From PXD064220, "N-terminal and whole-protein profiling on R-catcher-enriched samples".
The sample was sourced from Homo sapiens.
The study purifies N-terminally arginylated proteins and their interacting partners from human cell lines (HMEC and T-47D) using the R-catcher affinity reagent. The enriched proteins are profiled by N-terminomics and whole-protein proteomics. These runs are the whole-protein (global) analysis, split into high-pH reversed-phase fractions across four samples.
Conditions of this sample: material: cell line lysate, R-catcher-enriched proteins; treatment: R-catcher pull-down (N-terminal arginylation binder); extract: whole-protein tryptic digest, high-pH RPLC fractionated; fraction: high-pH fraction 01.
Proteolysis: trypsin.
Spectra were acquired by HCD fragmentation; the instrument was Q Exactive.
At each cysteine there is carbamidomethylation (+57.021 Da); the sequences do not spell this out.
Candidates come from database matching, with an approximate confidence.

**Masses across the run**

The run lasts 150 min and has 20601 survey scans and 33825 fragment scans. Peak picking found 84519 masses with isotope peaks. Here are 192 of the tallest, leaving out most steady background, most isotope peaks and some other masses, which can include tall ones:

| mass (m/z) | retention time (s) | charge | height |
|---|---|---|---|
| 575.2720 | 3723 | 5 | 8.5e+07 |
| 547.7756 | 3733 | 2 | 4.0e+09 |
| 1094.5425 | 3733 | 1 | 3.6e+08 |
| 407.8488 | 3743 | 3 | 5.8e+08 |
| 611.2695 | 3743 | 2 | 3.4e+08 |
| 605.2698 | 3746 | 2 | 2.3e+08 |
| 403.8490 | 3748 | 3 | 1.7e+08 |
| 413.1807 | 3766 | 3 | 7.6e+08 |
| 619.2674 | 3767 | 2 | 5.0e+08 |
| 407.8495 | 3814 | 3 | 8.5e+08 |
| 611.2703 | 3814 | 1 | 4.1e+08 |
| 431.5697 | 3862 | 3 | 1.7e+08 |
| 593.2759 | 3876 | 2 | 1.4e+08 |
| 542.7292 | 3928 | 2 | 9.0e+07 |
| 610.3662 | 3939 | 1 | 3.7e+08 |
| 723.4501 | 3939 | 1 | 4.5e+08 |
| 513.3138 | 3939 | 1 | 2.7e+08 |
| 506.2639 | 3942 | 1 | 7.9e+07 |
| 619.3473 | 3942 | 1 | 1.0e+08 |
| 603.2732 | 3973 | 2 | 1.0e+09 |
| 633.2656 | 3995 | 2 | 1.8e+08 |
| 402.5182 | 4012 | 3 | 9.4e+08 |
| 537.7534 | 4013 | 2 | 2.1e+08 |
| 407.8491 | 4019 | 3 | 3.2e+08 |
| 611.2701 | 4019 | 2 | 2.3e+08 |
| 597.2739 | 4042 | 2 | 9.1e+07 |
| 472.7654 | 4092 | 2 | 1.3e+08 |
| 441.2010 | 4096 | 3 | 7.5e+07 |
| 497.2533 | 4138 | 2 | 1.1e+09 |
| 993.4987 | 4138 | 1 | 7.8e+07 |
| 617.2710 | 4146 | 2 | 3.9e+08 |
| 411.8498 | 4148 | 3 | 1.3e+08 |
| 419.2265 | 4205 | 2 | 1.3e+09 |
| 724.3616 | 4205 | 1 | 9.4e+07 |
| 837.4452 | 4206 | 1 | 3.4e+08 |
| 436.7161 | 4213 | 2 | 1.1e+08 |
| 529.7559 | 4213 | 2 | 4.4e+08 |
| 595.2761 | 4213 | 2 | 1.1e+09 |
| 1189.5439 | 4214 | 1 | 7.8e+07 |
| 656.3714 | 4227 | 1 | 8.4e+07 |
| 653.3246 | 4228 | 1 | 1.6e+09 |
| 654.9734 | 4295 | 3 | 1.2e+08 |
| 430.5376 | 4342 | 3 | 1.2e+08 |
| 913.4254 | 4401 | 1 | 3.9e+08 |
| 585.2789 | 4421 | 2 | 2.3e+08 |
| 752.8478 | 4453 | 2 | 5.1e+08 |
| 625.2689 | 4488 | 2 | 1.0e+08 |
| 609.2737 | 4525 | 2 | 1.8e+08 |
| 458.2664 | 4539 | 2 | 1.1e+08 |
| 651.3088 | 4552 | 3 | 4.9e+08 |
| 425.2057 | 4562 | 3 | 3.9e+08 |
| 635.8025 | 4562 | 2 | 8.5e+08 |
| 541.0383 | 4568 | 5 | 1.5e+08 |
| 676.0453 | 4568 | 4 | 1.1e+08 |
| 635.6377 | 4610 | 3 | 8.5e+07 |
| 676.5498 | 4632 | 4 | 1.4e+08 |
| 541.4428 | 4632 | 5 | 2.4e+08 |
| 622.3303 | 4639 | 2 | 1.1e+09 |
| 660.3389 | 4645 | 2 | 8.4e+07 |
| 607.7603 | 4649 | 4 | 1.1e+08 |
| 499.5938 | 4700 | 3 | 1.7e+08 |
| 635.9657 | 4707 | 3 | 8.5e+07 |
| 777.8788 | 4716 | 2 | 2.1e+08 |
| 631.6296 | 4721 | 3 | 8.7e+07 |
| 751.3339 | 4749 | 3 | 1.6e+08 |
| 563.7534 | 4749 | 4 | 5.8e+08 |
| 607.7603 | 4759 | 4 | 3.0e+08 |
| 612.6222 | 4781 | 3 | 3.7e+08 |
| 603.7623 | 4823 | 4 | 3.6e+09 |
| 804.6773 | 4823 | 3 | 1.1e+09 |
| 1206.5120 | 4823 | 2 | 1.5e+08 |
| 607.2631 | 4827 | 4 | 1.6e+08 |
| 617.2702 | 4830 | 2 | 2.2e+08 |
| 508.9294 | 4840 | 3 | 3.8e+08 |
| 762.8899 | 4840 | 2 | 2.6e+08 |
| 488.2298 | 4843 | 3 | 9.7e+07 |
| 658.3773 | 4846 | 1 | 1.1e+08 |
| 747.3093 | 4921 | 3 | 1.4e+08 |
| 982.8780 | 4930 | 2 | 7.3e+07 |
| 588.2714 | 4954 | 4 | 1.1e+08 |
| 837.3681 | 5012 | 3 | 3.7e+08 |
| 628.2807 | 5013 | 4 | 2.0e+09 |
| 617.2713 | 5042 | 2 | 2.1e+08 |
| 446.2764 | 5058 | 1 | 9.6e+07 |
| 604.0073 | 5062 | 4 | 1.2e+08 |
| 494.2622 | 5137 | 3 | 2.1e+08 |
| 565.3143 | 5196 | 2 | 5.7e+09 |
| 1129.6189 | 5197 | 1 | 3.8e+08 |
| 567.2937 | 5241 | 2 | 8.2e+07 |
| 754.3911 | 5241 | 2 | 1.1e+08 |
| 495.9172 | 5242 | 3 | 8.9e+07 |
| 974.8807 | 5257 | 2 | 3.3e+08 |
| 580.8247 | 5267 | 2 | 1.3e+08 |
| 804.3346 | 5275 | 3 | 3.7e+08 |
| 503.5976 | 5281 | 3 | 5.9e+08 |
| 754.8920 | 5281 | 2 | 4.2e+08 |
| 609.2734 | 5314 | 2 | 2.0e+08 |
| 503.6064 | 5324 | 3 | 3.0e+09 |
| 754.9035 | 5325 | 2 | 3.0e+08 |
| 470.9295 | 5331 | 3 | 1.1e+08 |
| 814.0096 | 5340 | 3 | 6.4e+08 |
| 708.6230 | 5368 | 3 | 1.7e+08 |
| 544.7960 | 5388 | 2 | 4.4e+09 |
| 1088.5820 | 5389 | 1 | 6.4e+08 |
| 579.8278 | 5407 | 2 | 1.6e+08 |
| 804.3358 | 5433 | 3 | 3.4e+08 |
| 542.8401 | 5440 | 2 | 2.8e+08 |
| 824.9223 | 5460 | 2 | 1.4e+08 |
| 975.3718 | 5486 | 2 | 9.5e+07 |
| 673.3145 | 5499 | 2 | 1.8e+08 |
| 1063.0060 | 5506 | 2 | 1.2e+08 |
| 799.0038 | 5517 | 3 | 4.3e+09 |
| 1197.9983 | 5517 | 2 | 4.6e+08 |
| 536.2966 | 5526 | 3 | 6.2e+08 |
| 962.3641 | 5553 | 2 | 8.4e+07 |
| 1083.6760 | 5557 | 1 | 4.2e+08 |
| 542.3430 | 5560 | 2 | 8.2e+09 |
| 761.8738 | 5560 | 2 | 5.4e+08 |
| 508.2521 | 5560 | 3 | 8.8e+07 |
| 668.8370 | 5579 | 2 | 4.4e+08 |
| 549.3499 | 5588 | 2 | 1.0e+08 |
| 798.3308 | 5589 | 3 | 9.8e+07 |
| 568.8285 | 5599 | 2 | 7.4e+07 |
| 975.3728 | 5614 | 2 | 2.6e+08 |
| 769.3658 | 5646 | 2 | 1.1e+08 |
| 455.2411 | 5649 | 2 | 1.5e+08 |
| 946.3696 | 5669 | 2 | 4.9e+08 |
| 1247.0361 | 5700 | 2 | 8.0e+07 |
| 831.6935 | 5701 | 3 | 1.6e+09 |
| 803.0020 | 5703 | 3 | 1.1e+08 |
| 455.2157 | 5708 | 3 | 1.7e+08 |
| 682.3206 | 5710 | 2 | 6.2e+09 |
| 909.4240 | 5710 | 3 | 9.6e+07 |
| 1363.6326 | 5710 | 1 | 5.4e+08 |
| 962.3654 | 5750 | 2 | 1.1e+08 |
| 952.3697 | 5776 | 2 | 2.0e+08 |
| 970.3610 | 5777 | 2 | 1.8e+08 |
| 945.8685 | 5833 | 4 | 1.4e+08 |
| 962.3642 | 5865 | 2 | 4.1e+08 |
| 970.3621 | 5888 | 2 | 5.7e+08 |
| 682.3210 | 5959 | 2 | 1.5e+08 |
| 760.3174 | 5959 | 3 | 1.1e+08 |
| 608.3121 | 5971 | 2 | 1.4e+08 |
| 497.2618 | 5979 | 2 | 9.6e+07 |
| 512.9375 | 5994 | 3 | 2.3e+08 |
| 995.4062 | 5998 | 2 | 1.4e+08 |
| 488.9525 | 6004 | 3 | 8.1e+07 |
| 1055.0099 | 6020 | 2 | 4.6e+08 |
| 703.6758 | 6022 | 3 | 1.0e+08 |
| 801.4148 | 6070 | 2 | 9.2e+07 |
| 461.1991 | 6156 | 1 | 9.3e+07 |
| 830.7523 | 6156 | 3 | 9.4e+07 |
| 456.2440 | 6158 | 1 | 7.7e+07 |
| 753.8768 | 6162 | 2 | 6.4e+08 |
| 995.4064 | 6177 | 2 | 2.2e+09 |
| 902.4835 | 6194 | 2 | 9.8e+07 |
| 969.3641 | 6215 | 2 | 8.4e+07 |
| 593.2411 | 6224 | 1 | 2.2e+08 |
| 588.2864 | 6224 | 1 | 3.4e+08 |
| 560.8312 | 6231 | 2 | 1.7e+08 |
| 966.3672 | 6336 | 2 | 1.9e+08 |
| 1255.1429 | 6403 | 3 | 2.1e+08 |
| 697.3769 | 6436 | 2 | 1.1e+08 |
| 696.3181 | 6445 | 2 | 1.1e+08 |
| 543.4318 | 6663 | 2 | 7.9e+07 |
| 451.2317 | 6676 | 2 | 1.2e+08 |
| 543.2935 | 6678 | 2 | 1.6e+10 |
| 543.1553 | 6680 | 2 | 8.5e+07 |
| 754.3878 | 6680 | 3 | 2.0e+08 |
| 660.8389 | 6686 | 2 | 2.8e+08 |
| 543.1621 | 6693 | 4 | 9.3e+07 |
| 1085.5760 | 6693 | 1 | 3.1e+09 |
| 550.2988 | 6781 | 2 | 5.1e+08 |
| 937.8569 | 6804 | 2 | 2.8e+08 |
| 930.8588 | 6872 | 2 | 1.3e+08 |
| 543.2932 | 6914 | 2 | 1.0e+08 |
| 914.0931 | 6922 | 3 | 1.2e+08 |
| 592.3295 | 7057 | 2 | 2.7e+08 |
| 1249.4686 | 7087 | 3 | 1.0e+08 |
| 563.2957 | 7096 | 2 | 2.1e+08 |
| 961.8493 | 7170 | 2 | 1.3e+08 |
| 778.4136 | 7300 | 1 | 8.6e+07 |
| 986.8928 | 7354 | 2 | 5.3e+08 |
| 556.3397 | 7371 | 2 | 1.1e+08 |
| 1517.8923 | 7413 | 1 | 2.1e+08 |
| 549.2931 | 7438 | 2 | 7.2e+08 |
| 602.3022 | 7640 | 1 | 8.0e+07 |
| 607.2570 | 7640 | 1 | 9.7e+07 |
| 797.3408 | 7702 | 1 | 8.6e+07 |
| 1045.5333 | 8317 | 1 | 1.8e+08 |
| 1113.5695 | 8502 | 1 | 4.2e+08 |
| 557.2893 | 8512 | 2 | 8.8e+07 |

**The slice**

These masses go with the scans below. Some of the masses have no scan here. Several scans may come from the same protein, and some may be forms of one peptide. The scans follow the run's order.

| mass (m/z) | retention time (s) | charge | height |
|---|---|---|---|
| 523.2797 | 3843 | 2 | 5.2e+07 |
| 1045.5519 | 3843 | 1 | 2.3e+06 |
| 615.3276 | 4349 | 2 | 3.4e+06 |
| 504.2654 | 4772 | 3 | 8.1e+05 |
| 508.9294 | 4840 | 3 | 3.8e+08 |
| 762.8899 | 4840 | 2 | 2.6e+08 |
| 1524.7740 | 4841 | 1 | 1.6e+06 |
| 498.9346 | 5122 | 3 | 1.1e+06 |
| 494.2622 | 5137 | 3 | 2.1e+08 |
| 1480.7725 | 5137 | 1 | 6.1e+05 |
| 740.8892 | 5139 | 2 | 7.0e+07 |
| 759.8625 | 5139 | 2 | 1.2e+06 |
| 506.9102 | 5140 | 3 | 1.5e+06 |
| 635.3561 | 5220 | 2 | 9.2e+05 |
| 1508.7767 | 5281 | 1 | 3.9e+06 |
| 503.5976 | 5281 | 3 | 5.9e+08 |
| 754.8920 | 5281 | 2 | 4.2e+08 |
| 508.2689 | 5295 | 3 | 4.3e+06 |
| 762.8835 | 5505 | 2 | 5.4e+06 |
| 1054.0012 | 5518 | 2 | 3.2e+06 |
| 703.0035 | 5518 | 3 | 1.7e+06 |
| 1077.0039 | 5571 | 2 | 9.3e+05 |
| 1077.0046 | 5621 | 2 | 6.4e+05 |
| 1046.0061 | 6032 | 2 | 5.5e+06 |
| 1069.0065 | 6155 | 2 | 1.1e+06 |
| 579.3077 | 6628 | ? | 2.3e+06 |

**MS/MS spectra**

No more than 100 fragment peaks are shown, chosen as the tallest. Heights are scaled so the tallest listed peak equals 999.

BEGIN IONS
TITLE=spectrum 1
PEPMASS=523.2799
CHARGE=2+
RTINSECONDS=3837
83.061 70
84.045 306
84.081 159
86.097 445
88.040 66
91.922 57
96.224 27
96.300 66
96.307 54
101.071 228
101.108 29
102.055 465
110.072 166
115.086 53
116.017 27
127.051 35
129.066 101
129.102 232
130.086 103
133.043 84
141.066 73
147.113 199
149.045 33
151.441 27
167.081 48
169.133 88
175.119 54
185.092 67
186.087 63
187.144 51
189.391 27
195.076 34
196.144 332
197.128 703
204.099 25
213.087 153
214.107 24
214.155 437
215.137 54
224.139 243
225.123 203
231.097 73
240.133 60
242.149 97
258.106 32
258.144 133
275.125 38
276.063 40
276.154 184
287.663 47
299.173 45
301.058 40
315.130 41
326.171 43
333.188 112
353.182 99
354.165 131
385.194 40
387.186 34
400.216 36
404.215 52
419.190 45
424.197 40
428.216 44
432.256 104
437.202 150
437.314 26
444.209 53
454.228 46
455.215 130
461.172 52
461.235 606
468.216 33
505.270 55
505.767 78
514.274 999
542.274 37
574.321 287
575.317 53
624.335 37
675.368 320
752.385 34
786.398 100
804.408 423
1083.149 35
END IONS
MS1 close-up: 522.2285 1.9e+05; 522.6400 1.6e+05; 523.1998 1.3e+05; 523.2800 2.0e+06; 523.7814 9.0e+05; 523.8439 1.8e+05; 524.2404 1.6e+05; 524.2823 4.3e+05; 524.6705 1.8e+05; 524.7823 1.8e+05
Match: QLETLGQEK
How sure: 0.99
From: Keratin, type II cytoskeletal 8 (KRT8, P05787) (or a close relative)
Peak assignments: y1 147.113 | y2 276.154 | y3 404.215 | y4 461.235 | y5 574.321 | y5^2 287.663 | y6 675.368 | y7 804.408 | b2 242.149 | y1-H2O 129.102 | y1-NH3 130.086 | y2-H2O 258.144 | y3-NH3 387.186 | y4-NH3 444.209 | y7-H2O 786.398 | b2-H2O 224.139 | b2-NH3 225.123 | b3-H2O 353.182 | b3-NH3 354.165 | b4-H2O 454.228 | b4-NH3 455.215 | b6-H2O 624.335 | b7-H2O 752.385 | a1 101.071 | a2 214.155 | prec-H2O^2 514.274 | internal GQ 186.087 | internal TL-CO 187.144 | internal TL-H2O 197.128 | internal ET-H2O 213.087 | internal TL 215.137 | internal ET 231.097 | internal QE 258.106 | internal LGQ 299.173 | internal GQE 315.130 | internal TLGQ 400.216 | internal LGQE 428.216 | imm E-H2O 84.045 | imm K-NH3 84.081 | imm L/I 86.097 | imm K 101.108 | imm E 102.055

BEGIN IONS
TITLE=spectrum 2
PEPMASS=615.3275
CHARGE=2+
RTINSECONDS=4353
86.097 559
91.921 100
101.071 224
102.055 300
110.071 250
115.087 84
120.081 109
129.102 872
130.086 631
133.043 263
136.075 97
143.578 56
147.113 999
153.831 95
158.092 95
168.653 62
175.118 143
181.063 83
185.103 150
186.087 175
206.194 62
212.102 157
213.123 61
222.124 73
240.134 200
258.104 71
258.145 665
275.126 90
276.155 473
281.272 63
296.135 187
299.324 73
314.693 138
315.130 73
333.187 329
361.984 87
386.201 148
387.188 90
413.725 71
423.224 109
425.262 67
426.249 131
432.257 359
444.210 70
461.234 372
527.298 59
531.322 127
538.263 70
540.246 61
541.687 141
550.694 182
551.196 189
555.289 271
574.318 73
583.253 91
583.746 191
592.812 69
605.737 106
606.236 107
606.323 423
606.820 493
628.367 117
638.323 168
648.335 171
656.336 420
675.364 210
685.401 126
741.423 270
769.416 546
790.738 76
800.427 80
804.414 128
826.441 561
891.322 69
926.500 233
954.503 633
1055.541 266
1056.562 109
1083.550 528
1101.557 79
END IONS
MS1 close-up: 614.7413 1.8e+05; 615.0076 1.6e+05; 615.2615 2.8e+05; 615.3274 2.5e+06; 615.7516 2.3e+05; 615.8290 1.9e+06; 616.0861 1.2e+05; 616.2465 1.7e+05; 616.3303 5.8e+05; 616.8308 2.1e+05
Relative to scan 1, the neutral mass is about 184.10 Da heavier. Shared peaks include that scan's y1, y2, y4, y5, y6 and y7. Moved by the same mass: that scan's b2 to 426.249 (b3 here).
Match: (+27.99)-RQLETLGQEK
How sure: 0.85
From: Keratin, type II cytoskeletal 8 (KRT8, P05787) (or a close relative)
Peak assignments: y1 147.113 | y2 276.155 | y4 461.234 | y5 574.318 | y6 675.364 | y7 804.414 | b1 185.103 | b3 426.249 | b4 555.289 | b5 656.336 | b6 769.416 | b7 826.441 | b7^2 413.725 | b8 954.503 | b9 1083.550 | y1-H2O 129.102 | y1-NH3 130.086 | y2-H2O 258.145 | y3-H2O 386.201 | y3-NH3 387.188 | y4-NH3 444.210 | b2-NH3 296.135 | b4-NH3 538.263 | b5-H2O 638.323 | a4 527.298 | a6 741.423 | a8 926.500 | prec-H2O^2 606.323 | prec-NH3^2 606.820 | internal GQ-CO 158.092 | internal GQ 186.087 | internal GQE 315.130 | imm L/I 86.097 | imm Q 101.071 | imm E 102.055

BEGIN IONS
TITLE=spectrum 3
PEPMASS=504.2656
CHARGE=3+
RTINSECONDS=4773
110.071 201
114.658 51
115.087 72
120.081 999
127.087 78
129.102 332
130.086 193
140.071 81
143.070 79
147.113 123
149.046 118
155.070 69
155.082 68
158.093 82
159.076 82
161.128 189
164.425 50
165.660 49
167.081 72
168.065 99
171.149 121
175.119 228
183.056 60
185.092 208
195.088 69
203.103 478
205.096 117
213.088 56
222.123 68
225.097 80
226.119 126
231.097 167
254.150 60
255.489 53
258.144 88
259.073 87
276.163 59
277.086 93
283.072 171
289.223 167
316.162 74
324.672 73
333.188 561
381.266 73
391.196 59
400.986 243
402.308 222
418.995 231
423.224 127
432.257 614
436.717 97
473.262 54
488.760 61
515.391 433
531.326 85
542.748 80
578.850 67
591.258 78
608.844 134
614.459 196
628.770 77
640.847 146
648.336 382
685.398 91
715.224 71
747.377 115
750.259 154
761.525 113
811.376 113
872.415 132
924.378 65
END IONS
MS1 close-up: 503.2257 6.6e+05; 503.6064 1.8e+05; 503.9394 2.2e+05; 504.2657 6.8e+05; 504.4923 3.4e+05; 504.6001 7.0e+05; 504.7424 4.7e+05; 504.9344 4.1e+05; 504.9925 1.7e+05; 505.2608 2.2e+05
Match: TEM(+15.99)ENEFVLIK(+14.02)K
How sure: 0.90
From: Keratin, type II cytoskeletal 8 (KRT8, P05787) (or a close relative)
Peak assignments: y1 147.113 | y2 289.223 | y3 402.308 | y4 515.391 | y5 614.459 | y6 761.525 | y6^2 381.266 | y10^2 640.847 | b2 231.097 | b6 750.259 | y1-H2O 129.102 | y1-NH3 130.086 | b2-H2O 213.088 | a2 203.103 | imm F 120.081

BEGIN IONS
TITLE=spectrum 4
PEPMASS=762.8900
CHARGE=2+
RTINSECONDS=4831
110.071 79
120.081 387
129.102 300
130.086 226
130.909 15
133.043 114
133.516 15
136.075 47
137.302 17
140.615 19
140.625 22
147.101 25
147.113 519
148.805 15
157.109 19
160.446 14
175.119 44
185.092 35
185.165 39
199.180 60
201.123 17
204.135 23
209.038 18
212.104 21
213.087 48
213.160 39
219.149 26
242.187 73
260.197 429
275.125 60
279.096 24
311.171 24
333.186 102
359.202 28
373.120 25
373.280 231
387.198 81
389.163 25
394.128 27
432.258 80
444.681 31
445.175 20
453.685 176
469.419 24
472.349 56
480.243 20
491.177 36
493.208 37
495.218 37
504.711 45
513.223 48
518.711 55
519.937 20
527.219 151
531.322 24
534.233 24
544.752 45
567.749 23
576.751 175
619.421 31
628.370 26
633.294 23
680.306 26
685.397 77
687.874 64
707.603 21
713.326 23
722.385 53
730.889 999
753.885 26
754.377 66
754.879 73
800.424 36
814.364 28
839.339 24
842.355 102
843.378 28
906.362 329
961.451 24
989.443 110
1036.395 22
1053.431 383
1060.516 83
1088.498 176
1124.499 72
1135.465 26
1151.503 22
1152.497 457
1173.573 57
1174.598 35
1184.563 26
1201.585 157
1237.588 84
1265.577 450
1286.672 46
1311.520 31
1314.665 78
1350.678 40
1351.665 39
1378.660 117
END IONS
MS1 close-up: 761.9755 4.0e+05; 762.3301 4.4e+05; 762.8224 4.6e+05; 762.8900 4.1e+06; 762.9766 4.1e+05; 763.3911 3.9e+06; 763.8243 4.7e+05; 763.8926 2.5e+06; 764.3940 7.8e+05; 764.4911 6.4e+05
Match: RTEM(+15.99)ENEFVLIK
How sure: 0.99
From: Keratin, type II cytoskeletal 8 (KRT8, P05787) (or a close relative)
Peak assignments: y1 147.113 | y2 260.197 | y3 373.280 | y4 472.349 | y5 619.421 | b3 387.198 | b4 534.233 | b6^2 389.163 | b7 906.362 | b7^2 453.685 | b8 1053.431 | b8^2 527.219 | b9 1152.497 | b9^2 576.751 | b10 1265.577 | b10^2 633.294 | b11 1378.660 | y1-H2O 129.102 | y1-NH3 130.086 | y2-H2O 242.187 | b7-H2O^2 444.681 | b7-NH3^2 445.175 | b8-NH3 1036.395 | b9-CH4SO 1088.498 | b9-NH3 1135.465 | b9-H2O^2 567.749 | b10-CH4SO 1201.585 | b11-CH4SO 1314.665 | a3 359.202 | a9 1124.499 | a10 1237.588 | a11 1350.678 | prec-CH4SO^2 730.889 | prec-H2O^2 753.885 | prec-NH3^2 754.377 | internal VL-CO 185.165 | internal VL 213.160 | imm F 120.081 | prec-NH3^2 isotope 754.879

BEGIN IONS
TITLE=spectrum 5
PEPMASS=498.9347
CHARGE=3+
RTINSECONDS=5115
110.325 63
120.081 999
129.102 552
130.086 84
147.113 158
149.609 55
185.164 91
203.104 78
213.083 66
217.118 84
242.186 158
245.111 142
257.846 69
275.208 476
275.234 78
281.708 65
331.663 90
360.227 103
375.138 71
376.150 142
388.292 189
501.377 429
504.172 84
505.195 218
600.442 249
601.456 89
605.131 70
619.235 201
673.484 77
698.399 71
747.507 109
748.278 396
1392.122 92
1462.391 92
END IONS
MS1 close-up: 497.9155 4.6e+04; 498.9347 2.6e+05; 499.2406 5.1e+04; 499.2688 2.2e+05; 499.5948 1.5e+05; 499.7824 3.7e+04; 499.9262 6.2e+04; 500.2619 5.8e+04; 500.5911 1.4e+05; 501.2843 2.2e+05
Match: TE(+14.02)MENEFVLIKK
How sure: 0.85
From: Keratin, type II cytoskeletal 8 (KRT8, P05787) (or a close relative)
Peak assignments: y1 147.113 | y2 275.208 | y3 388.292 | y4 501.377 | y5 600.442 | y6 747.507 | b2 245.111 | b3 376.150 | b4 505.195 | b5 619.235 | b6 748.278 | y1-H2O 129.102 | y1-NH3 130.086 | a2 217.118 | internal IK 242.186 | internal FVL 360.227 | internal MENE 504.172 | imm F 120.081

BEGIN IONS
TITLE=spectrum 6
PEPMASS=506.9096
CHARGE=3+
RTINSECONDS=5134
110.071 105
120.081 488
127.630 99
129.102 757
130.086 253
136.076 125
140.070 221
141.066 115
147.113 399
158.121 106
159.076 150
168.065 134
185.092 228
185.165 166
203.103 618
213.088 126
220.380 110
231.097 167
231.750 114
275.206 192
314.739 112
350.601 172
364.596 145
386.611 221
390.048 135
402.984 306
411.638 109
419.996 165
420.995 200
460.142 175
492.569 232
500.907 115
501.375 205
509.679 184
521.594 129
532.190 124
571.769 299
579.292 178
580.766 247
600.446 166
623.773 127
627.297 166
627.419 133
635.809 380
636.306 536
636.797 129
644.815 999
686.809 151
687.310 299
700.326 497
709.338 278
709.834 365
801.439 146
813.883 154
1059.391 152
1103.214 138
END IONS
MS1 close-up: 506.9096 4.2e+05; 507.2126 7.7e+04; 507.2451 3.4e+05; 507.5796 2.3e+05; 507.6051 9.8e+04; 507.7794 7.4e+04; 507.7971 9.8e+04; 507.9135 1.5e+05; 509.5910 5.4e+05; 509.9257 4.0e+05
Relative to scan 5, the neutral mass is about 23.92 Da heavier. The peaks in common include that scan's y1, y2, y4 and y5.
Match: TEMENEFVLIKK with a calcium ion in place of two protons (+37.947 Da) (unlocalised)
How sure: 0.90
From: Keratin, type II cytoskeletal 8 (KRT8, P05787) (or a close relative)
Peak assignments: y1 147.113 | y2 275.206 | y4 501.375 | y5 600.446 | y9^2 579.292 | y10^2 644.815 | y11^2 709.338 | b2 231.097 | b11^2 686.809 | y1-H2O 129.102 | y1-NH3 130.086 | y10-H2O^2 635.809 | y10-NH3^2 636.306 | y11-H2O^2 700.326 | b2-H2O 213.088 | a2 203.103 | prec-H2O^3 500.907 | imm F 120.081 | y11^2 isotope 709.834

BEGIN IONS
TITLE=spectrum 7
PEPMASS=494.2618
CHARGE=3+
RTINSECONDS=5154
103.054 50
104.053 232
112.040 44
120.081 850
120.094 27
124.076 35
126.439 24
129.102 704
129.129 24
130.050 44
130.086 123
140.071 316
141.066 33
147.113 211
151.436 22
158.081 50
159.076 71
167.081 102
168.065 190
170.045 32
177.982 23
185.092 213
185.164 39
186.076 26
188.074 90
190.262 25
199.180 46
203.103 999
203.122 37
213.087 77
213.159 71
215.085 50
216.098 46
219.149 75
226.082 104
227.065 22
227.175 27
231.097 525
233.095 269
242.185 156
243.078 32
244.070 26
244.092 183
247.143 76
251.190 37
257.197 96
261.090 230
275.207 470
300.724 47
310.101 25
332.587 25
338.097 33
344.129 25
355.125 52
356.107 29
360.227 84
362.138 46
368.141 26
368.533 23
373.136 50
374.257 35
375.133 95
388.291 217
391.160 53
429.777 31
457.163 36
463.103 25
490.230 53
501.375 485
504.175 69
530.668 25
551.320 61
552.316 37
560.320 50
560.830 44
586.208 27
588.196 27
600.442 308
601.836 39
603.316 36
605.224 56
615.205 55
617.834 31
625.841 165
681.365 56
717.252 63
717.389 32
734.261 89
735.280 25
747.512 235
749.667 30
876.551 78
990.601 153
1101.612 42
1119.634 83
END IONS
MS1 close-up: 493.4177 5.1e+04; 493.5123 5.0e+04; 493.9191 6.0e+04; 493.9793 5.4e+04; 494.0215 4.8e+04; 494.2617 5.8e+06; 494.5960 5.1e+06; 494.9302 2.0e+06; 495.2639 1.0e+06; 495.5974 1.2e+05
Against scan 5, the neutral mass is about 14.02 Da lighter. Shared peaks include scan 5's y1, y2, y3, y4, y5 and y6. Moved by the same mass: that scan's b2 to 231.097, b3 to 362.138, b5 to 605.224, b6 to 734.261.
Match: TEMENEFVLIKK
How sure: 0.99
From: Keratin, type II cytoskeletal 8 (KRT8, P05787) (or a close relative)
Peak assignments: y1 147.113 | y2 275.207 | y3 388.291 | y4 501.375 | y4^2 251.190 | y5 600.442 | y5^2 300.724 | y6 747.512 | y6^2 374.257 | y7 876.551 | y8 990.601 | y9 1119.634 | y9^2 560.320 | y10^2 625.841 | b2 231.097 | b3 362.138 | b5 605.224 | b6 734.261 | y1-H2O 129.102 | y1-NH3 130.086 | y2-H2O 257.197 | y7-H2O^2 429.777 | y9-H2O 1101.612 | y9-H2O^2 551.320 | y11-H2O^2 681.365 | b2-H2O 213.087 | b3-H2O 344.129 | b5-NH3 588.196 | a2 203.103 | internal VL-CO 185.164 | internal LI-CO 199.180 | internal VL 213.159 | internal EN-CO 216.098 | internal FV-CO 219.149 | internal EN-H2O 226.082 | internal LI 227.175 | internal EM-CO 233.095 | internal IK 242.185 | internal EM-H2O 243.078 | internal EN 244.092 | internal FV 247.143 | internal EM 261.090 | internal ENE-H2O 355.125 | internal FVL 360.227 | internal ENE 373.136 | internal MEN 375.133 | internal NEF 391.160 | internal NEFV 490.230 | internal EMEN 504.175 | imm M 104.053 | imm F 120.081

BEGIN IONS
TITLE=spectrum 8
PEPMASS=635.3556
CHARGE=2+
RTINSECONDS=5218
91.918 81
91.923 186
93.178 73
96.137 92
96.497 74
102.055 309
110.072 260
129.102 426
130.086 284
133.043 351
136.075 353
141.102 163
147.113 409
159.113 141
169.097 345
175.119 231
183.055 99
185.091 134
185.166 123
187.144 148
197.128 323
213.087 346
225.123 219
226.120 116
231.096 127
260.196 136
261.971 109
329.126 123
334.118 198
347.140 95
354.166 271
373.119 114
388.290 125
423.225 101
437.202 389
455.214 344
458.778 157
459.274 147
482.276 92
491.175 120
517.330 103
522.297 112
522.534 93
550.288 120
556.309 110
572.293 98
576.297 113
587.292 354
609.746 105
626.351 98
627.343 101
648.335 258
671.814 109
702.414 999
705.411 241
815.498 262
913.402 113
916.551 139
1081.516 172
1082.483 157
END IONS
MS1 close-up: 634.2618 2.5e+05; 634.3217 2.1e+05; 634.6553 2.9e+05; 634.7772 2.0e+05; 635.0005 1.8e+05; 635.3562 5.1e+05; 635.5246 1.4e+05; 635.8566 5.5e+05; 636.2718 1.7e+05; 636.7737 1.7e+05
Match: (-17.03)-QLETLGQEKLK
How sure: 0.99
From: Keratin, type II cytoskeletal 8 (KRT8, P05787) (or a close relative)
Peak assignments: y1 147.113 | y2 260.196 | y3 388.290 | y4 517.330 | y6 702.414 | y7 815.498 | y8 916.551 | y8^2 458.778 | b2 225.123 | b3 354.166 | b4 455.214 | y1-H2O 129.102 | y1-NH3 130.086 | b4-H2O 437.202 | b5-H2O 550.288 | a2 197.128 | prec-H2O^2 626.351 | imm E 102.055

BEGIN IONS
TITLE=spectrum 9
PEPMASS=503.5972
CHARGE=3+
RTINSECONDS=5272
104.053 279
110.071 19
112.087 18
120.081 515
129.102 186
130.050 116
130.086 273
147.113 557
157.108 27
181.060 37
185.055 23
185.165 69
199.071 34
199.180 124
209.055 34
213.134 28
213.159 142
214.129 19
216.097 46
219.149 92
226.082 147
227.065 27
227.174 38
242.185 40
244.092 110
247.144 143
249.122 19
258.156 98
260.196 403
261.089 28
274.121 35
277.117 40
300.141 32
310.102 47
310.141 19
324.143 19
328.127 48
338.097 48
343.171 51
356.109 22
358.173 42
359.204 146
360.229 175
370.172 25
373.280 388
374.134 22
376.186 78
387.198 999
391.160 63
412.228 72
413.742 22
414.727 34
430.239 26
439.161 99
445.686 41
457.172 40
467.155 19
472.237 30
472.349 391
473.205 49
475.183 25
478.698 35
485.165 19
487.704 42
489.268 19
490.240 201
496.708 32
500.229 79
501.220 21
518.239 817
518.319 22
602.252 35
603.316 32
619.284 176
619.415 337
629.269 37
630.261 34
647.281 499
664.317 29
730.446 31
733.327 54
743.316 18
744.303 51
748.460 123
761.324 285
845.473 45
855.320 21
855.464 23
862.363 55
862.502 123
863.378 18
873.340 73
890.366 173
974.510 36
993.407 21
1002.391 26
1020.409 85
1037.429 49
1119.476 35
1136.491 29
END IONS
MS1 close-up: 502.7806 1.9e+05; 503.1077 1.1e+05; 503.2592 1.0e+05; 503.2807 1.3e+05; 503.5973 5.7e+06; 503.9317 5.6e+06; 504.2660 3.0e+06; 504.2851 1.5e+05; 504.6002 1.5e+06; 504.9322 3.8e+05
Compared with scan 4, the neutral mass is about 16.00 Da lighter. Recurring here: scan 4's b3, y1, y2, y3, y4 and y5. Shifted by that mass, divided by the ion's charge: scan 4's b4 to 518.239, b7 to 890.366, b7^2 to 445.686, b8 to 1037.429.
Match: RTEMENEFVLIK
How sure: 0.99
From: Keratin, type II cytoskeletal 8 (KRT8, P05787) (or a close relative)
Peak assignments: y1 147.113 | y2 260.196 | y3 373.280 | y4 472.349 | y5 619.415 | y6 748.460 | y7 862.502 | b2 258.156 | b3 387.198 | b4 518.239 | b5 647.281 | b5^2 324.143 | b6 761.324 | b7 890.366 | b7^2 445.686 | b8 1037.429 | y1-H2O 129.102 | y1-NH3 130.086 | y2-H2O 242.185 | y6-H2O 730.446 | y7-NH3 845.473 | y8-NH3 974.510 | b3-NH3 370.172 | b4-H2O 500.229 | b5-H2O 629.269 | b6-H2O 743.316 | b6-NH3 744.303 | b7-NH3 873.340 | b8-NH3 1020.409 | b9-NH3 1119.476 | a3 359.204 | a4 490.240 | a5 619.284 | a6 733.327 | internal VL-CO 185.165 | internal LI-CO 199.180 | internal VL 213.159 | internal EN-CO 216.097 | internal FV-CO 219.149 | internal EN-H2O 226.082 | internal LI 227.174 | internal EN 244.092 | internal FV 247.144 | internal EF-CO 249.122 | internal EM 261.089 | internal EF 277.117 | internal EFV-H2O 358.173 | internal FVL 360.229 | internal EFV 376.186 | internal NEF 391.160 | internal EFVL 489.268 | imm M 104.053 | imm R-NH3 112.087 | imm F 120.081

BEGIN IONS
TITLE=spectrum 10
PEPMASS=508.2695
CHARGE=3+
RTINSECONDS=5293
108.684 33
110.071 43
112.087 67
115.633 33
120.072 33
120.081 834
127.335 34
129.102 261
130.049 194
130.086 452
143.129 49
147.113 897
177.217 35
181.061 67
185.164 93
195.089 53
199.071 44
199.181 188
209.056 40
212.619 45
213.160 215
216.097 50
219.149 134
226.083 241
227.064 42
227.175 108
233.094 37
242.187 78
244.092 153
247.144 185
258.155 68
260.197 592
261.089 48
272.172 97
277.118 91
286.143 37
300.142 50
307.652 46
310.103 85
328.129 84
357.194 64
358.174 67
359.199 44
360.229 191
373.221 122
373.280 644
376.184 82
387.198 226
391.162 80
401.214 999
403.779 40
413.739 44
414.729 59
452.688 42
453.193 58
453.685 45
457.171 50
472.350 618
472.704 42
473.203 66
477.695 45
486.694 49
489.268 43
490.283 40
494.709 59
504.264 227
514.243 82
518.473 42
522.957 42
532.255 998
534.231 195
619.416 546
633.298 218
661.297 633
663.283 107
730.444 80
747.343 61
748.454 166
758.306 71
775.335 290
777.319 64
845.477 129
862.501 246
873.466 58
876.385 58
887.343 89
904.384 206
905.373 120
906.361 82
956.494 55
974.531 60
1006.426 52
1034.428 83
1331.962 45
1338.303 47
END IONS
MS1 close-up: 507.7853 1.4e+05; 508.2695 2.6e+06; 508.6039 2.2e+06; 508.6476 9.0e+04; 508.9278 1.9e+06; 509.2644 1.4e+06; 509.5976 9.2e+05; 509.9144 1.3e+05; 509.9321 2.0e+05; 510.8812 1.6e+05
Relative to scan 9, this peptide measures about 14.02 Da heavier. Shared peaks include scan 9's y1, y2, y3, y4, y5, y6 and y7. Shifted by that mass: that scan's b2 to 272.172, b3 to 401.214, b4 to 532.255, b5 to 661.297, b6 to 775.335.
Match: R(+14.02)TEMENEFVLIK
How sure: 0.50
Alternatives: RTE(+14.02)MENEFVLIK (confidence 0.40)
The fragments leave the site open.
From: Keratin, type II cytoskeletal 8 (KRT8, P05787) (or a close relative)
Peak assignments (best match): y1 147.113 | y2 260.197 | y3 373.280 | y4 472.350 | y5 619.416 | y6 748.454 | y7 862.501 | b2 272.172 | b3 401.214 | b4 532.255 | b5 661.297 | b6 775.335 | b7 904.384 | b7^2 452.688 | y1-H2O 129.102 | y1-NH3 130.086 | y2-H2O 242.187 | y6-H2O 730.444 | y7-NH3 845.477 | b4-H2O 514.243 | b6-NH3 758.306 | b8-NH3 1034.428 | a1 143.129 | a3 373.221 | a5 633.298 | a6 747.343 | a7 876.385 | internal VL-CO 185.164 | internal LI-CO 199.181 | internal VL 213.160 | internal EN-CO 216.097 | internal FV-CO 219.149 | internal EN-H2O 226.083 | internal LI 227.175 | internal EM-CO 233.094 | internal EN 244.092 | internal FV 247.144 | internal EM 261.089 | internal EF 277.118 | internal EFV-H2O 358.174 | internal FVL 360.229 | internal EFV 376.184 | internal NEF 391.162 | internal EFVL 489.268 | imm F 120.081

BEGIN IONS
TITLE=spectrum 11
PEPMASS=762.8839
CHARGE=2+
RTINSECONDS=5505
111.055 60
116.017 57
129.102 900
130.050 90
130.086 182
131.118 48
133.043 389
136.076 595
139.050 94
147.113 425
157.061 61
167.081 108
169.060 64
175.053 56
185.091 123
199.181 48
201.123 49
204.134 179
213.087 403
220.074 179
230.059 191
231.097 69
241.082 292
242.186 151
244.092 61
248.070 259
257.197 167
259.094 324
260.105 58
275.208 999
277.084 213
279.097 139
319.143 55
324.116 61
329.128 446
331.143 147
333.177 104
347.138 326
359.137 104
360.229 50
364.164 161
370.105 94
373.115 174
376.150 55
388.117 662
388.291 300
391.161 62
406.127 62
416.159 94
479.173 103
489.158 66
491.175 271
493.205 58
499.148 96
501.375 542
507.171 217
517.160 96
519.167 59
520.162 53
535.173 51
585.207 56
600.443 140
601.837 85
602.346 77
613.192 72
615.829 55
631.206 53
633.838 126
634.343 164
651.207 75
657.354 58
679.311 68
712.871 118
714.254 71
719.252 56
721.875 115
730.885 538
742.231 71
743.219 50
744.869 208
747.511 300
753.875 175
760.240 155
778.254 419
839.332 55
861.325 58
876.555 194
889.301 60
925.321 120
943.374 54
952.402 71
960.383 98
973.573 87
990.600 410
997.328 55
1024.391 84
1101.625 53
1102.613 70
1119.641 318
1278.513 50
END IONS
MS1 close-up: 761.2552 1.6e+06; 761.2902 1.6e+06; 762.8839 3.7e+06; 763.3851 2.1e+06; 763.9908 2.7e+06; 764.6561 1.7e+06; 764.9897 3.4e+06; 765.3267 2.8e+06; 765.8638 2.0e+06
Relative to scan 7, this peptide measures about 43.99 Da heavier. Recurring here: that scan's y2, y3, y4, y5, y6, y7, y8 and y9. Moved by the same mass: scan 7's b3 to 406.127, b6 to 778.254.
Match: (+27.99)-TEM(+15.99)ENEFVLIKK
How sure: 0.80
Alternatives: T(+27.99)EM(+15.99)ENEFVLIKK (confidence 0.10)
The fragments leave the site open.
From: Keratin, type II cytoskeletal 8 (KRT8, P05787) (or a close relative)
Peak assignments (best match): y1 147.113 | y2 275.208 | y3 388.291 | y4 501.375 | y5 600.443 | y6 747.511 | y7 876.555 | y8 990.600 | y9 1119.641 | y10^2 633.838 | b1 130.050 | b2 259.094 | b3 406.127 | b4 535.173 | b6 778.254 | b7 925.321 | b8 1024.391 | y1-H2O 129.102 | y1-NH3 130.086 | y2-H2O 257.197 | y8-NH3 973.573 | y9-H2O 1101.625 | y9-NH3 1102.613 | b2-H2O 241.082 | b3-H2O 388.117 | b4-H2O 517.160 | b5-H2O 631.206 | b6-CH4SO 714.254 | b6-H2O 760.240 | b7-CH4SO 861.325 | a2 231.097 | a4 507.171 | prec-CH4SO^2 730.885 | prec-H2O^2 753.875 | internal IK 242.186 | internal EN 244.092 | internal EM(+15.99) 277.084 | internal FVL 360.229 | internal NEF 391.161 | y10^2 isotope 634.343

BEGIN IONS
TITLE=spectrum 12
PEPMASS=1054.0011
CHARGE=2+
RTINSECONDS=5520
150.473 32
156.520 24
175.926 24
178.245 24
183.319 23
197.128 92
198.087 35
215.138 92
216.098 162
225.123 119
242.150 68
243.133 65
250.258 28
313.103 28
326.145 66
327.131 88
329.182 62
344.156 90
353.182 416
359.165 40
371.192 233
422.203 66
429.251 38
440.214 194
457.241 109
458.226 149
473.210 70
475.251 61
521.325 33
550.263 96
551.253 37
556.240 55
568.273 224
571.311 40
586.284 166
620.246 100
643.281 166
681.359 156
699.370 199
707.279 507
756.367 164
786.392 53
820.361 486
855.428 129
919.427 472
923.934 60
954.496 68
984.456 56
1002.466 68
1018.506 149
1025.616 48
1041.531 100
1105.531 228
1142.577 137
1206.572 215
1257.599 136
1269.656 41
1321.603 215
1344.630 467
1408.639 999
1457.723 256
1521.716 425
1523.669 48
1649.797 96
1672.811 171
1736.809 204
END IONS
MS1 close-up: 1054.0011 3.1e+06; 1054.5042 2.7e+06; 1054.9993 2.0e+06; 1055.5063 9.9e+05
Match: ELQSQISDTSVVLSM(+15.99)D(-18.01)NSR
How sure: 0.85
From: Keratin, type II cytoskeletal 8 (KRT8, P05787) (or a close relative)
Peak assignments: y4 473.210 | y5 620.246 | y6 707.279 | y7 820.361 | y8 919.427 | y9 1018.506 | y10 1105.531 | y11 1206.572 | y12 1321.603 | y13 1408.639 | y14 1521.716 | y15 1649.797 | y16 1736.809 | b2 243.133 | b3 371.192 | b4 458.226 | b5 586.284 | b6 699.370 | b7 786.392 | b9 1002.466 | y3-NH3 359.165 | y6-CH4SO 643.281 | y7-CH4SO 756.367 | y8-CH4SO 855.428 | y9-CH4SO 954.496 | y10-CH4SO 1041.531 | y11-CH4SO 1142.577 | y12-CH4SO 1257.599 | y13-CH4SO 1344.630 | y14-CH4SO 1457.723 | y16-CH4SO 1672.811 | y17-H2O^2 923.934 | b2-H2O 225.123 | b3-H2O 353.182 | b4-H2O 440.214 | b5-H2O 568.273 | b6-H2O 681.359 | b9-H2O 984.456 | a2 215.138 | internal QS-H2O 198.087 | internal QS 216.098 | internal LQ 242.150 | internal QSQ-H2O 326.145 | internal LQS 329.182 | internal QSQ 344.156 | internal LQSQ 457.241

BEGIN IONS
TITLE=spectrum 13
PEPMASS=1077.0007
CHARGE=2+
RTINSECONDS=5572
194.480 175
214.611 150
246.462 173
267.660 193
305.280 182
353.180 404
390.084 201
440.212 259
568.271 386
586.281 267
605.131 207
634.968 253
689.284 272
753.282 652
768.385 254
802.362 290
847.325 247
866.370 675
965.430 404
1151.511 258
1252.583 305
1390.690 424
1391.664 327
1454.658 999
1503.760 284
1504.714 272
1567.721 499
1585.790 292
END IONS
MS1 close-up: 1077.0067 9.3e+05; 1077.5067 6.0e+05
Match: ELQSQISDTSVVLSM(+15.99)DNS(+27.99)R
How sure: 0.20
Alternatives: ELQSQISDTSVVLS(+27.99)M(+15.99)DNSR (confidence 0.20)
The fragments leave the site open.
From: Keratin, type II cytoskeletal 8 (KRT8, P05787) (or a close relative), if the peptide is right
Peak assignments (best match): y6 753.282 | y7 866.370 | y8 965.430 | y11 1252.583 | y14 1567.721 | b5 586.281 | y6-CH4SO 689.284 | y7-CH4SO 802.362 | b3-H2O 353.180 | b4-H2O 440.212 | b5-H2O 568.271 | b7-H2O 768.385

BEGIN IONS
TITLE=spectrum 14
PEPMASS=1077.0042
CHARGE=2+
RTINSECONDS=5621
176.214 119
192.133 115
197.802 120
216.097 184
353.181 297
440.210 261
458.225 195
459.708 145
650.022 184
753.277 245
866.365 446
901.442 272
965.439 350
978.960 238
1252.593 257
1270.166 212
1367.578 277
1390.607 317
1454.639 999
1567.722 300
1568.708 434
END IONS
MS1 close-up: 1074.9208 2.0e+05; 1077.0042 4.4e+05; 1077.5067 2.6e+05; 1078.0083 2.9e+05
Match: ELQSQISDTSVVLSM(+15.99)DNS(+27.99)R
How sure: 0.20
Alternatives: ELQSQISDTSVVLS(+27.99)M(+15.99)DNSR (confidence 0.20)
The fragments leave the site open.
From: Keratin, type II cytoskeletal 8 (KRT8, P05787) (or a close relative), if the peptide is right
Peak assignments (best match): y6 753.277 | y7 866.365 | y8 965.439 | y11 1252.593 | y13 1454.639 | y14 1567.722 | b4 458.225 | b8 901.442 | b3-H2O 353.181 | b4-H2O 440.210 | internal QS 216.097

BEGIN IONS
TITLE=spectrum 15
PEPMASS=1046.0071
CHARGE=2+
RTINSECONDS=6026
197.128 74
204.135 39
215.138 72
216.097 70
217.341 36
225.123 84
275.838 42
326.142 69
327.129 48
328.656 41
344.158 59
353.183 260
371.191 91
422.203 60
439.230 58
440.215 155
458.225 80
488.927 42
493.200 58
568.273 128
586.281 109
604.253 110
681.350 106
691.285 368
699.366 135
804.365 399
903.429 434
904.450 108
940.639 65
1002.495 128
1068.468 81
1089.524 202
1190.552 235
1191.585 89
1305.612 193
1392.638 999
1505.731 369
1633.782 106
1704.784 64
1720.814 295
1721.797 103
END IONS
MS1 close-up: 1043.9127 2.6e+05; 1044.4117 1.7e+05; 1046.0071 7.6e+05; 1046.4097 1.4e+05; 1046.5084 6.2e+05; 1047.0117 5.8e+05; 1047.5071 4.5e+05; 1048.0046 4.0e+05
Relative to scan 12, the neutral mass is about 15.99 Da lighter. Shared peaks include that scan's b3, b4, b5 and b6. Shifted by that mass: scan 12's y5 to 604.253, y6 to 691.285, y7 to 804.365, y8 to 903.429, y12 to 1305.612.
Match: ELQSQISDTSVVLSMD(-18.01)NSR
How sure: 0.70
Alternatives: ELQSQISDTSVVLSMDNS(-18.01)R (confidence 0.15)
The fragments leave the site open.
From: Keratin, type II cytoskeletal 8 (KRT8, P05787) (or a close relative)
Peak assignments (best match): y5 604.253 | y6 691.285 | y7 804.365 | y8 903.429 | y9 1002.495 | y12 1305.612 | y13 1392.638 | y14 1505.731 | y15 1633.782 | y16 1720.814 | b3 371.191 | b4 458.225 | b5 586.281 | b6 699.366 | b10 1089.524 | b2-H2O 225.123 | b3-H2O 353.183 | b4-H2O 440.215 | b5-H2O 568.273 | b6-H2O 681.350 | a2 215.138 | internal QS 216.097 | internal QSQ 344.158

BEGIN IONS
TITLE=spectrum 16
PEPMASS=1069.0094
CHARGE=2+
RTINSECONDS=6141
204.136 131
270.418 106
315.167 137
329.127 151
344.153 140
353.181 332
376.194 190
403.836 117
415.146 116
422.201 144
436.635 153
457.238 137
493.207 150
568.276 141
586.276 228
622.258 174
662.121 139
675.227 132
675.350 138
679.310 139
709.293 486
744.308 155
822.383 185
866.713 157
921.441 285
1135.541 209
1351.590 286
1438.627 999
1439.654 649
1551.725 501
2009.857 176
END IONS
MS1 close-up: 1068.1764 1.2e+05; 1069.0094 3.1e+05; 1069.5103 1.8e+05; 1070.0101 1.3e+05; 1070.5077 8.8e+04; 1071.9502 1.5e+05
Compared with scan 12, the neutral mass is about 30.02 Da heavier. The peaks in common include that scan's b5. Shifted by that mass: that scan's y10 to 1135.541, y12 to 1351.590, y13 to 1438.627, y14 to 1551.725.
Match: ELQSQISDTS(+27.99)VVLSMDNSR
How sure: 0.65
Alternatives: ELQSQISDT(+27.99)SVVLSMDNSR (confidence 0.20)
The fragments leave the site open.
From: Keratin, type II cytoskeletal 8 (KRT8, P05787) (or a close relative)
Peak assignments (best match): y3 376.194 | y5 622.258 | y6 709.293 | y7 822.383 | y8 921.441 | y10 1135.541 | y10^2 568.276 | y12 1351.590 | y13 1438.627 | y14 1551.725 | b5 586.276 | b3-H2O 353.181 | internal QSQ 344.153 | internal LQSQ 457.238

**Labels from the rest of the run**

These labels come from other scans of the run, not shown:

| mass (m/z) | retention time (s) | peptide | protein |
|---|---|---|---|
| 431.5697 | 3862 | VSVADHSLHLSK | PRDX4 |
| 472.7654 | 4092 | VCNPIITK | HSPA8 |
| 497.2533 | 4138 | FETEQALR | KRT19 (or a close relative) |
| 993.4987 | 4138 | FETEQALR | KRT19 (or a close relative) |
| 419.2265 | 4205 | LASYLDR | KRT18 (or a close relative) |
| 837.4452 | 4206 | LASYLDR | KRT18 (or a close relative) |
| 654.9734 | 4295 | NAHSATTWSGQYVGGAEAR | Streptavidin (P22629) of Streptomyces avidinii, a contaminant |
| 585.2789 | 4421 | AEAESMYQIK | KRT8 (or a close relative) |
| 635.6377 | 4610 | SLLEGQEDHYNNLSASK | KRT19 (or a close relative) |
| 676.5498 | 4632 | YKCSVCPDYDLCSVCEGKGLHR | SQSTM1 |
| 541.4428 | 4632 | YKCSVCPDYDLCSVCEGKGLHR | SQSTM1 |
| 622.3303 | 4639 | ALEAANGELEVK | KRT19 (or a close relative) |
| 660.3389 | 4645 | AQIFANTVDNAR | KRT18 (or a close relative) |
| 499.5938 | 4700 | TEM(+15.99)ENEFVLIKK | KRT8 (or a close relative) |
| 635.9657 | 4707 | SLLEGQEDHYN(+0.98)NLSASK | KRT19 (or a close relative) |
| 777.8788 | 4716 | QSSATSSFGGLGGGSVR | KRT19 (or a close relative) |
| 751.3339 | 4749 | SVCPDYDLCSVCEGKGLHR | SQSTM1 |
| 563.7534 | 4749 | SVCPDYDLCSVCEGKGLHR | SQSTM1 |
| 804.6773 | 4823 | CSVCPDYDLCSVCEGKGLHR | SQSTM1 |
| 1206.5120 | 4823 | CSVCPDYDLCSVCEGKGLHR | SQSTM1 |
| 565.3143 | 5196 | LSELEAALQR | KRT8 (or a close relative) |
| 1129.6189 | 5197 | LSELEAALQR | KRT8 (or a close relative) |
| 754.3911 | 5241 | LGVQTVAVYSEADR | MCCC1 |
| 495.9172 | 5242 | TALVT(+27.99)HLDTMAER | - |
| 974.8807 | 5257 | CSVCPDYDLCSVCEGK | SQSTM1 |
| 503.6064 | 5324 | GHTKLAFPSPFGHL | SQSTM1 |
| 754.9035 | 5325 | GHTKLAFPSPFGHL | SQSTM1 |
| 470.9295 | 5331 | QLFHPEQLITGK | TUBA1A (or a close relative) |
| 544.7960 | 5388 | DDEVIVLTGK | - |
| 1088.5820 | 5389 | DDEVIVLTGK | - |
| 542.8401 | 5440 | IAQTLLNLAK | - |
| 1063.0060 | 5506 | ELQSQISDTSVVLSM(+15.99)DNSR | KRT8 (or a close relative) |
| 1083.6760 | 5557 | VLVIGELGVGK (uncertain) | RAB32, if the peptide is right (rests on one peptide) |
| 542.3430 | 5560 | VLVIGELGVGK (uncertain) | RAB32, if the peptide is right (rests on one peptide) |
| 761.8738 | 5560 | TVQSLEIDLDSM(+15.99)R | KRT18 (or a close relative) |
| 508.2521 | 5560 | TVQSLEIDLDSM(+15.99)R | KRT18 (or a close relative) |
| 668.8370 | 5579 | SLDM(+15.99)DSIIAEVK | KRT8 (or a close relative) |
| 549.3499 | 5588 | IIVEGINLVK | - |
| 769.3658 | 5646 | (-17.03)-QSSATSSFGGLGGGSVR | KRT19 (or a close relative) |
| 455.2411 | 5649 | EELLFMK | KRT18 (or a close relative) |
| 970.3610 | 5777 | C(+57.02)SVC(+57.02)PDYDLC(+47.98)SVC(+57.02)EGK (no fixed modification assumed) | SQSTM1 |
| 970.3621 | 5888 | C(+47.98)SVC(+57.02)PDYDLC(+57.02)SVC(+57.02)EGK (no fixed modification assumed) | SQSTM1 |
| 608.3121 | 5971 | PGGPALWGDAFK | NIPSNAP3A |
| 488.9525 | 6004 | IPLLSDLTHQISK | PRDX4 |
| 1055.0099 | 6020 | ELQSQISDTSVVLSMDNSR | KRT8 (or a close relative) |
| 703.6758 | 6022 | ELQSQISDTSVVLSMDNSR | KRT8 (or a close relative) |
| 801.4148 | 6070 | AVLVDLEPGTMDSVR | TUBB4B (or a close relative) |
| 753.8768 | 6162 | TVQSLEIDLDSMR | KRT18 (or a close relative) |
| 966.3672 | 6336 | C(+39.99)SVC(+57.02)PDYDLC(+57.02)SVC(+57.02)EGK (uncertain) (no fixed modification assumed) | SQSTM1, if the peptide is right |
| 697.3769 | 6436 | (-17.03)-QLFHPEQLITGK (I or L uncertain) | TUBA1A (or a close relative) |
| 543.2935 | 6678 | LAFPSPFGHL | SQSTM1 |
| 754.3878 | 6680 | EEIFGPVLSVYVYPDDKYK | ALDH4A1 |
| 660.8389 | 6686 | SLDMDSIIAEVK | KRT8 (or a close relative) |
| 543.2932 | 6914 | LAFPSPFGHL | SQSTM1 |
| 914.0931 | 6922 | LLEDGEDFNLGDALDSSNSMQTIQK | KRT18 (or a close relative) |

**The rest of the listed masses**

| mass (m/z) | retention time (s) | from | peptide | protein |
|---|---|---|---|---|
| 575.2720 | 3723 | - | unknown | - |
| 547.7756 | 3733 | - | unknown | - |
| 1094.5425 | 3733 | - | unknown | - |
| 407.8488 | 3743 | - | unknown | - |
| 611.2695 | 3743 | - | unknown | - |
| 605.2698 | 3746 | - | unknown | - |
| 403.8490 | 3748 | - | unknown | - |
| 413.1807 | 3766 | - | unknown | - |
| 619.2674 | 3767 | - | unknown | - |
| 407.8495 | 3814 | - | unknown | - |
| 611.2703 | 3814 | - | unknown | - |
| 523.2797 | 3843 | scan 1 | QLETLGQEK | KRT8 (or a close relative) |
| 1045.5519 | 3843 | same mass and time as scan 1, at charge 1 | QLETLGQEK | KRT8 (or a close relative) |
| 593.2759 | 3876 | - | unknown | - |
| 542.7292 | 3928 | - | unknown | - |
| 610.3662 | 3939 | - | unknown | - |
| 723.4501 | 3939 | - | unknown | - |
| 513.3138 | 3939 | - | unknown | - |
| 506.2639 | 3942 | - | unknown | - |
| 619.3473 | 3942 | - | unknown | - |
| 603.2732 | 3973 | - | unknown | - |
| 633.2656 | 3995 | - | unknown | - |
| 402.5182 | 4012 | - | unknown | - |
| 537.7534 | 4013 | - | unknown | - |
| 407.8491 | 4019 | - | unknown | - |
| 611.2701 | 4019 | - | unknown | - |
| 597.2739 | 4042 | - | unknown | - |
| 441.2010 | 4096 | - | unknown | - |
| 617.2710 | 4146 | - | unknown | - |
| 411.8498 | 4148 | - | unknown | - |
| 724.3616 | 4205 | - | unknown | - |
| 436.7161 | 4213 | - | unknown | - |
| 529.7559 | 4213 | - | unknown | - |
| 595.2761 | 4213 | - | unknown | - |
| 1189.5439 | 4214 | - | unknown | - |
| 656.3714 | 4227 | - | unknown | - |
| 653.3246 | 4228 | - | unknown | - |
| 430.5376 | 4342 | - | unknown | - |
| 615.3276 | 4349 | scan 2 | (+27.99)-RQLETLGQEK | KRT8 (or a close relative) |
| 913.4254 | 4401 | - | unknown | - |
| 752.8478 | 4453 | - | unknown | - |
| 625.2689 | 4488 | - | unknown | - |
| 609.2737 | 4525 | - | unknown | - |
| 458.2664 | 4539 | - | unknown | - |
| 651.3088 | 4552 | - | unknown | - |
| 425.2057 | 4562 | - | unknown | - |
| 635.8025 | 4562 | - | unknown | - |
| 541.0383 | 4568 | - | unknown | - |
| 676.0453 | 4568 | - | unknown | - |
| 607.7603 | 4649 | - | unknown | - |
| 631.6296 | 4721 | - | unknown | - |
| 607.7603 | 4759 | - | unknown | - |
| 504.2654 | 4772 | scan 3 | TEM(+15.99)ENEFVLIK(+14.02)K | KRT8 (or a close relative) |
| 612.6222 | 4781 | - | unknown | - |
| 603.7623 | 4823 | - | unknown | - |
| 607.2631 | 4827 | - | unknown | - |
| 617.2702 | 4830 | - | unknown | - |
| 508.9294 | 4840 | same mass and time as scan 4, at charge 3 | RTEM(+15.99)ENEFVLIK | KRT8 (or a close relative) |
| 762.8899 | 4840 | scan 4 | RTEM(+15.99)ENEFVLIK | KRT8 (or a close relative) |
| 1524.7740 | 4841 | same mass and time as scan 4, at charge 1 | RTEM(+15.99)ENEFVLIK | KRT8 (or a close relative) |
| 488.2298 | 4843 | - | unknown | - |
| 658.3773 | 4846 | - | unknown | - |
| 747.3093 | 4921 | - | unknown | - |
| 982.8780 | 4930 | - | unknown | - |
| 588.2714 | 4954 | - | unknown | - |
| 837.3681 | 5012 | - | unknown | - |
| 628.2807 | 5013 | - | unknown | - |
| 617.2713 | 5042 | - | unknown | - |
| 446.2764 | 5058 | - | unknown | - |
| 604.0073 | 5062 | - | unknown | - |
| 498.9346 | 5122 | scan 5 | TE(+14.02)MENEFVLIKK | KRT8 (or a close relative) |
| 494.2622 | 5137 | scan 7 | TEMENEFVLIKK | KRT8 (or a close relative) |
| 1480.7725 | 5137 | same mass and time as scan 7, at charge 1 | TEMENEFVLIKK | KRT8 (or a close relative) |
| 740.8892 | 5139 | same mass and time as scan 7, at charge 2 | TEMENEFVLIKK | KRT8 (or a close relative) |
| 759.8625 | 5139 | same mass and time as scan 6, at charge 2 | TEMENEFVLIKK + a calcium ion in place of two protons (+37.947 Da) (site open) | KRT8 (or a close relative) |
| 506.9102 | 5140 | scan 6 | TEMENEFVLIKK plus a calcium ion in place of two protons (+37.947 Da), site not determined | KRT8 (or a close relative) |
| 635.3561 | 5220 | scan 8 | (-17.03)-QLETLGQEKLK | KRT8 (or a close relative) |
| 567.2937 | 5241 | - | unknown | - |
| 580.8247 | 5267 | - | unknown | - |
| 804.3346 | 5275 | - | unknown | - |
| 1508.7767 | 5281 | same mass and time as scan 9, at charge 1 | RTEMENEFVLIK | KRT8 (or a close relative) |
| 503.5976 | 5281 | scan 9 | RTEMENEFVLIK | KRT8 (or a close relative) |
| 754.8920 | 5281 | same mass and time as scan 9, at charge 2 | RTEMENEFVLIK | KRT8 (or a close relative) |
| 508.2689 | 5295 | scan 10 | R(+14.02)TEMENEFVLIK (site uncertain) | KRT8 (or a close relative) |
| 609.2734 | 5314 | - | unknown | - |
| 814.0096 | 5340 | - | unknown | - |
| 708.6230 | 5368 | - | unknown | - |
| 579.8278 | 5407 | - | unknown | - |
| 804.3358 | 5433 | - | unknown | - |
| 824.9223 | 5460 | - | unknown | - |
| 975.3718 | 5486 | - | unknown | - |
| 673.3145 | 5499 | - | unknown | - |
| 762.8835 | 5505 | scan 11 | (+27.99)-TEM(+15.99)ENEFVLIKK (site uncertain) | KRT8 (or a close relative) |
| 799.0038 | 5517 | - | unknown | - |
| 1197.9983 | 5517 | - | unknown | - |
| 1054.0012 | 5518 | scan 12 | ELQSQISDTSVVLSM(+15.99)D(-18.01)NSR | KRT8 (or a close relative) |
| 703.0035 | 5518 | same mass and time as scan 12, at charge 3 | ELQSQISDTSVVLSM(+15.99)D(-18.01)NSR | KRT8 (or a close relative) |
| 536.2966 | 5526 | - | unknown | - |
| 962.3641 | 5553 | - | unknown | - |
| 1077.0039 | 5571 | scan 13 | ELQSQISDTSVVLSM(+15.99)DNS(+27.99)R (only a guess) | KRT8 (or a close relative), if the peptide is right |
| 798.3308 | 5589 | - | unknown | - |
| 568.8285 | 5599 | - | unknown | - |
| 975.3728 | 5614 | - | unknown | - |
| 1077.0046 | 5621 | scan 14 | ELQSQISDTSVVLSM(+15.99)DNS(+27.99)R (only a guess) | KRT8 (or a close relative), if the peptide is right |
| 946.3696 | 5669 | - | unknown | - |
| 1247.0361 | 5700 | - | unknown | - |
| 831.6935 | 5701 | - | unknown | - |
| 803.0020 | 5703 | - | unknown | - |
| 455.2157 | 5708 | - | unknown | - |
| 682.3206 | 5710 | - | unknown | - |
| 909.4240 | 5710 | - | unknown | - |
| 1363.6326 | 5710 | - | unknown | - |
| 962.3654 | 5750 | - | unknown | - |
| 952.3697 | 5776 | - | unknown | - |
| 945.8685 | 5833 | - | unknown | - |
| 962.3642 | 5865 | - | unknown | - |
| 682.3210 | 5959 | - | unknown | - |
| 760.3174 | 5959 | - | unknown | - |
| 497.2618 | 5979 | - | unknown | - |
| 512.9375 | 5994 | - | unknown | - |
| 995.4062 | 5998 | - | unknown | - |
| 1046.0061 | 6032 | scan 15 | ELQSQISDTSVVLSMD(-18.01)NSR (site uncertain) | KRT8 (or a close relative) |
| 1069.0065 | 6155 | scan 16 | ELQSQISDTS(+27.99)VVLSMDNSR (site uncertain) | KRT8 (or a close relative) |
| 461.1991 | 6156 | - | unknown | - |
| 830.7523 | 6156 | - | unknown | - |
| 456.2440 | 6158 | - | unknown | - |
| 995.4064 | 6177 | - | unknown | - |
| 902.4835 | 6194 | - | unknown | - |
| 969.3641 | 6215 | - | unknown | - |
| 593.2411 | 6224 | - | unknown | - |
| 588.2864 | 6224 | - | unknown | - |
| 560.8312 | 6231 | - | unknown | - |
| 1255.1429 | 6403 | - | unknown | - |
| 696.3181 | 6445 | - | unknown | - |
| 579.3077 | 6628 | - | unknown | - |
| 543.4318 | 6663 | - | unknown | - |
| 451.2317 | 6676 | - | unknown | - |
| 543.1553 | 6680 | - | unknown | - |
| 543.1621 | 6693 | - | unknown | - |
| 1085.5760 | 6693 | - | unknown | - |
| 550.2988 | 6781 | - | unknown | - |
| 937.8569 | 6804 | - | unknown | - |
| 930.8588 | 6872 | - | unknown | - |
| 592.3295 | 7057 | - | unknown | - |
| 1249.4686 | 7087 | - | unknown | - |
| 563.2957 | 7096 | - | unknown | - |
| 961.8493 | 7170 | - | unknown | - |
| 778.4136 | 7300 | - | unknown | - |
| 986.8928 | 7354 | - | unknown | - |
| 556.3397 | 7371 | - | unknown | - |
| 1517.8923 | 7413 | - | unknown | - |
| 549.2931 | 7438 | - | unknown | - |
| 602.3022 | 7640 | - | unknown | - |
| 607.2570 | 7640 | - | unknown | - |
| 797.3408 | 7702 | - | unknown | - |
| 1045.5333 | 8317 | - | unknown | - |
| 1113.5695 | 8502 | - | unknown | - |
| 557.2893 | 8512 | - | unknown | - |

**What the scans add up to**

- Scans 1, 2, 3, 4, 5, 6, 7, 8, 9, 10, 11, 12, 15 and 16: 6 peptides of Keratin, type II cytoskeletal 8 (KRT8, P05787). These scans cover residues 149-160, 186-198 and 234-252 of its 483 residues. 1 of the peptides could also come from a close relative. Scans 13 and 14 may belong here too.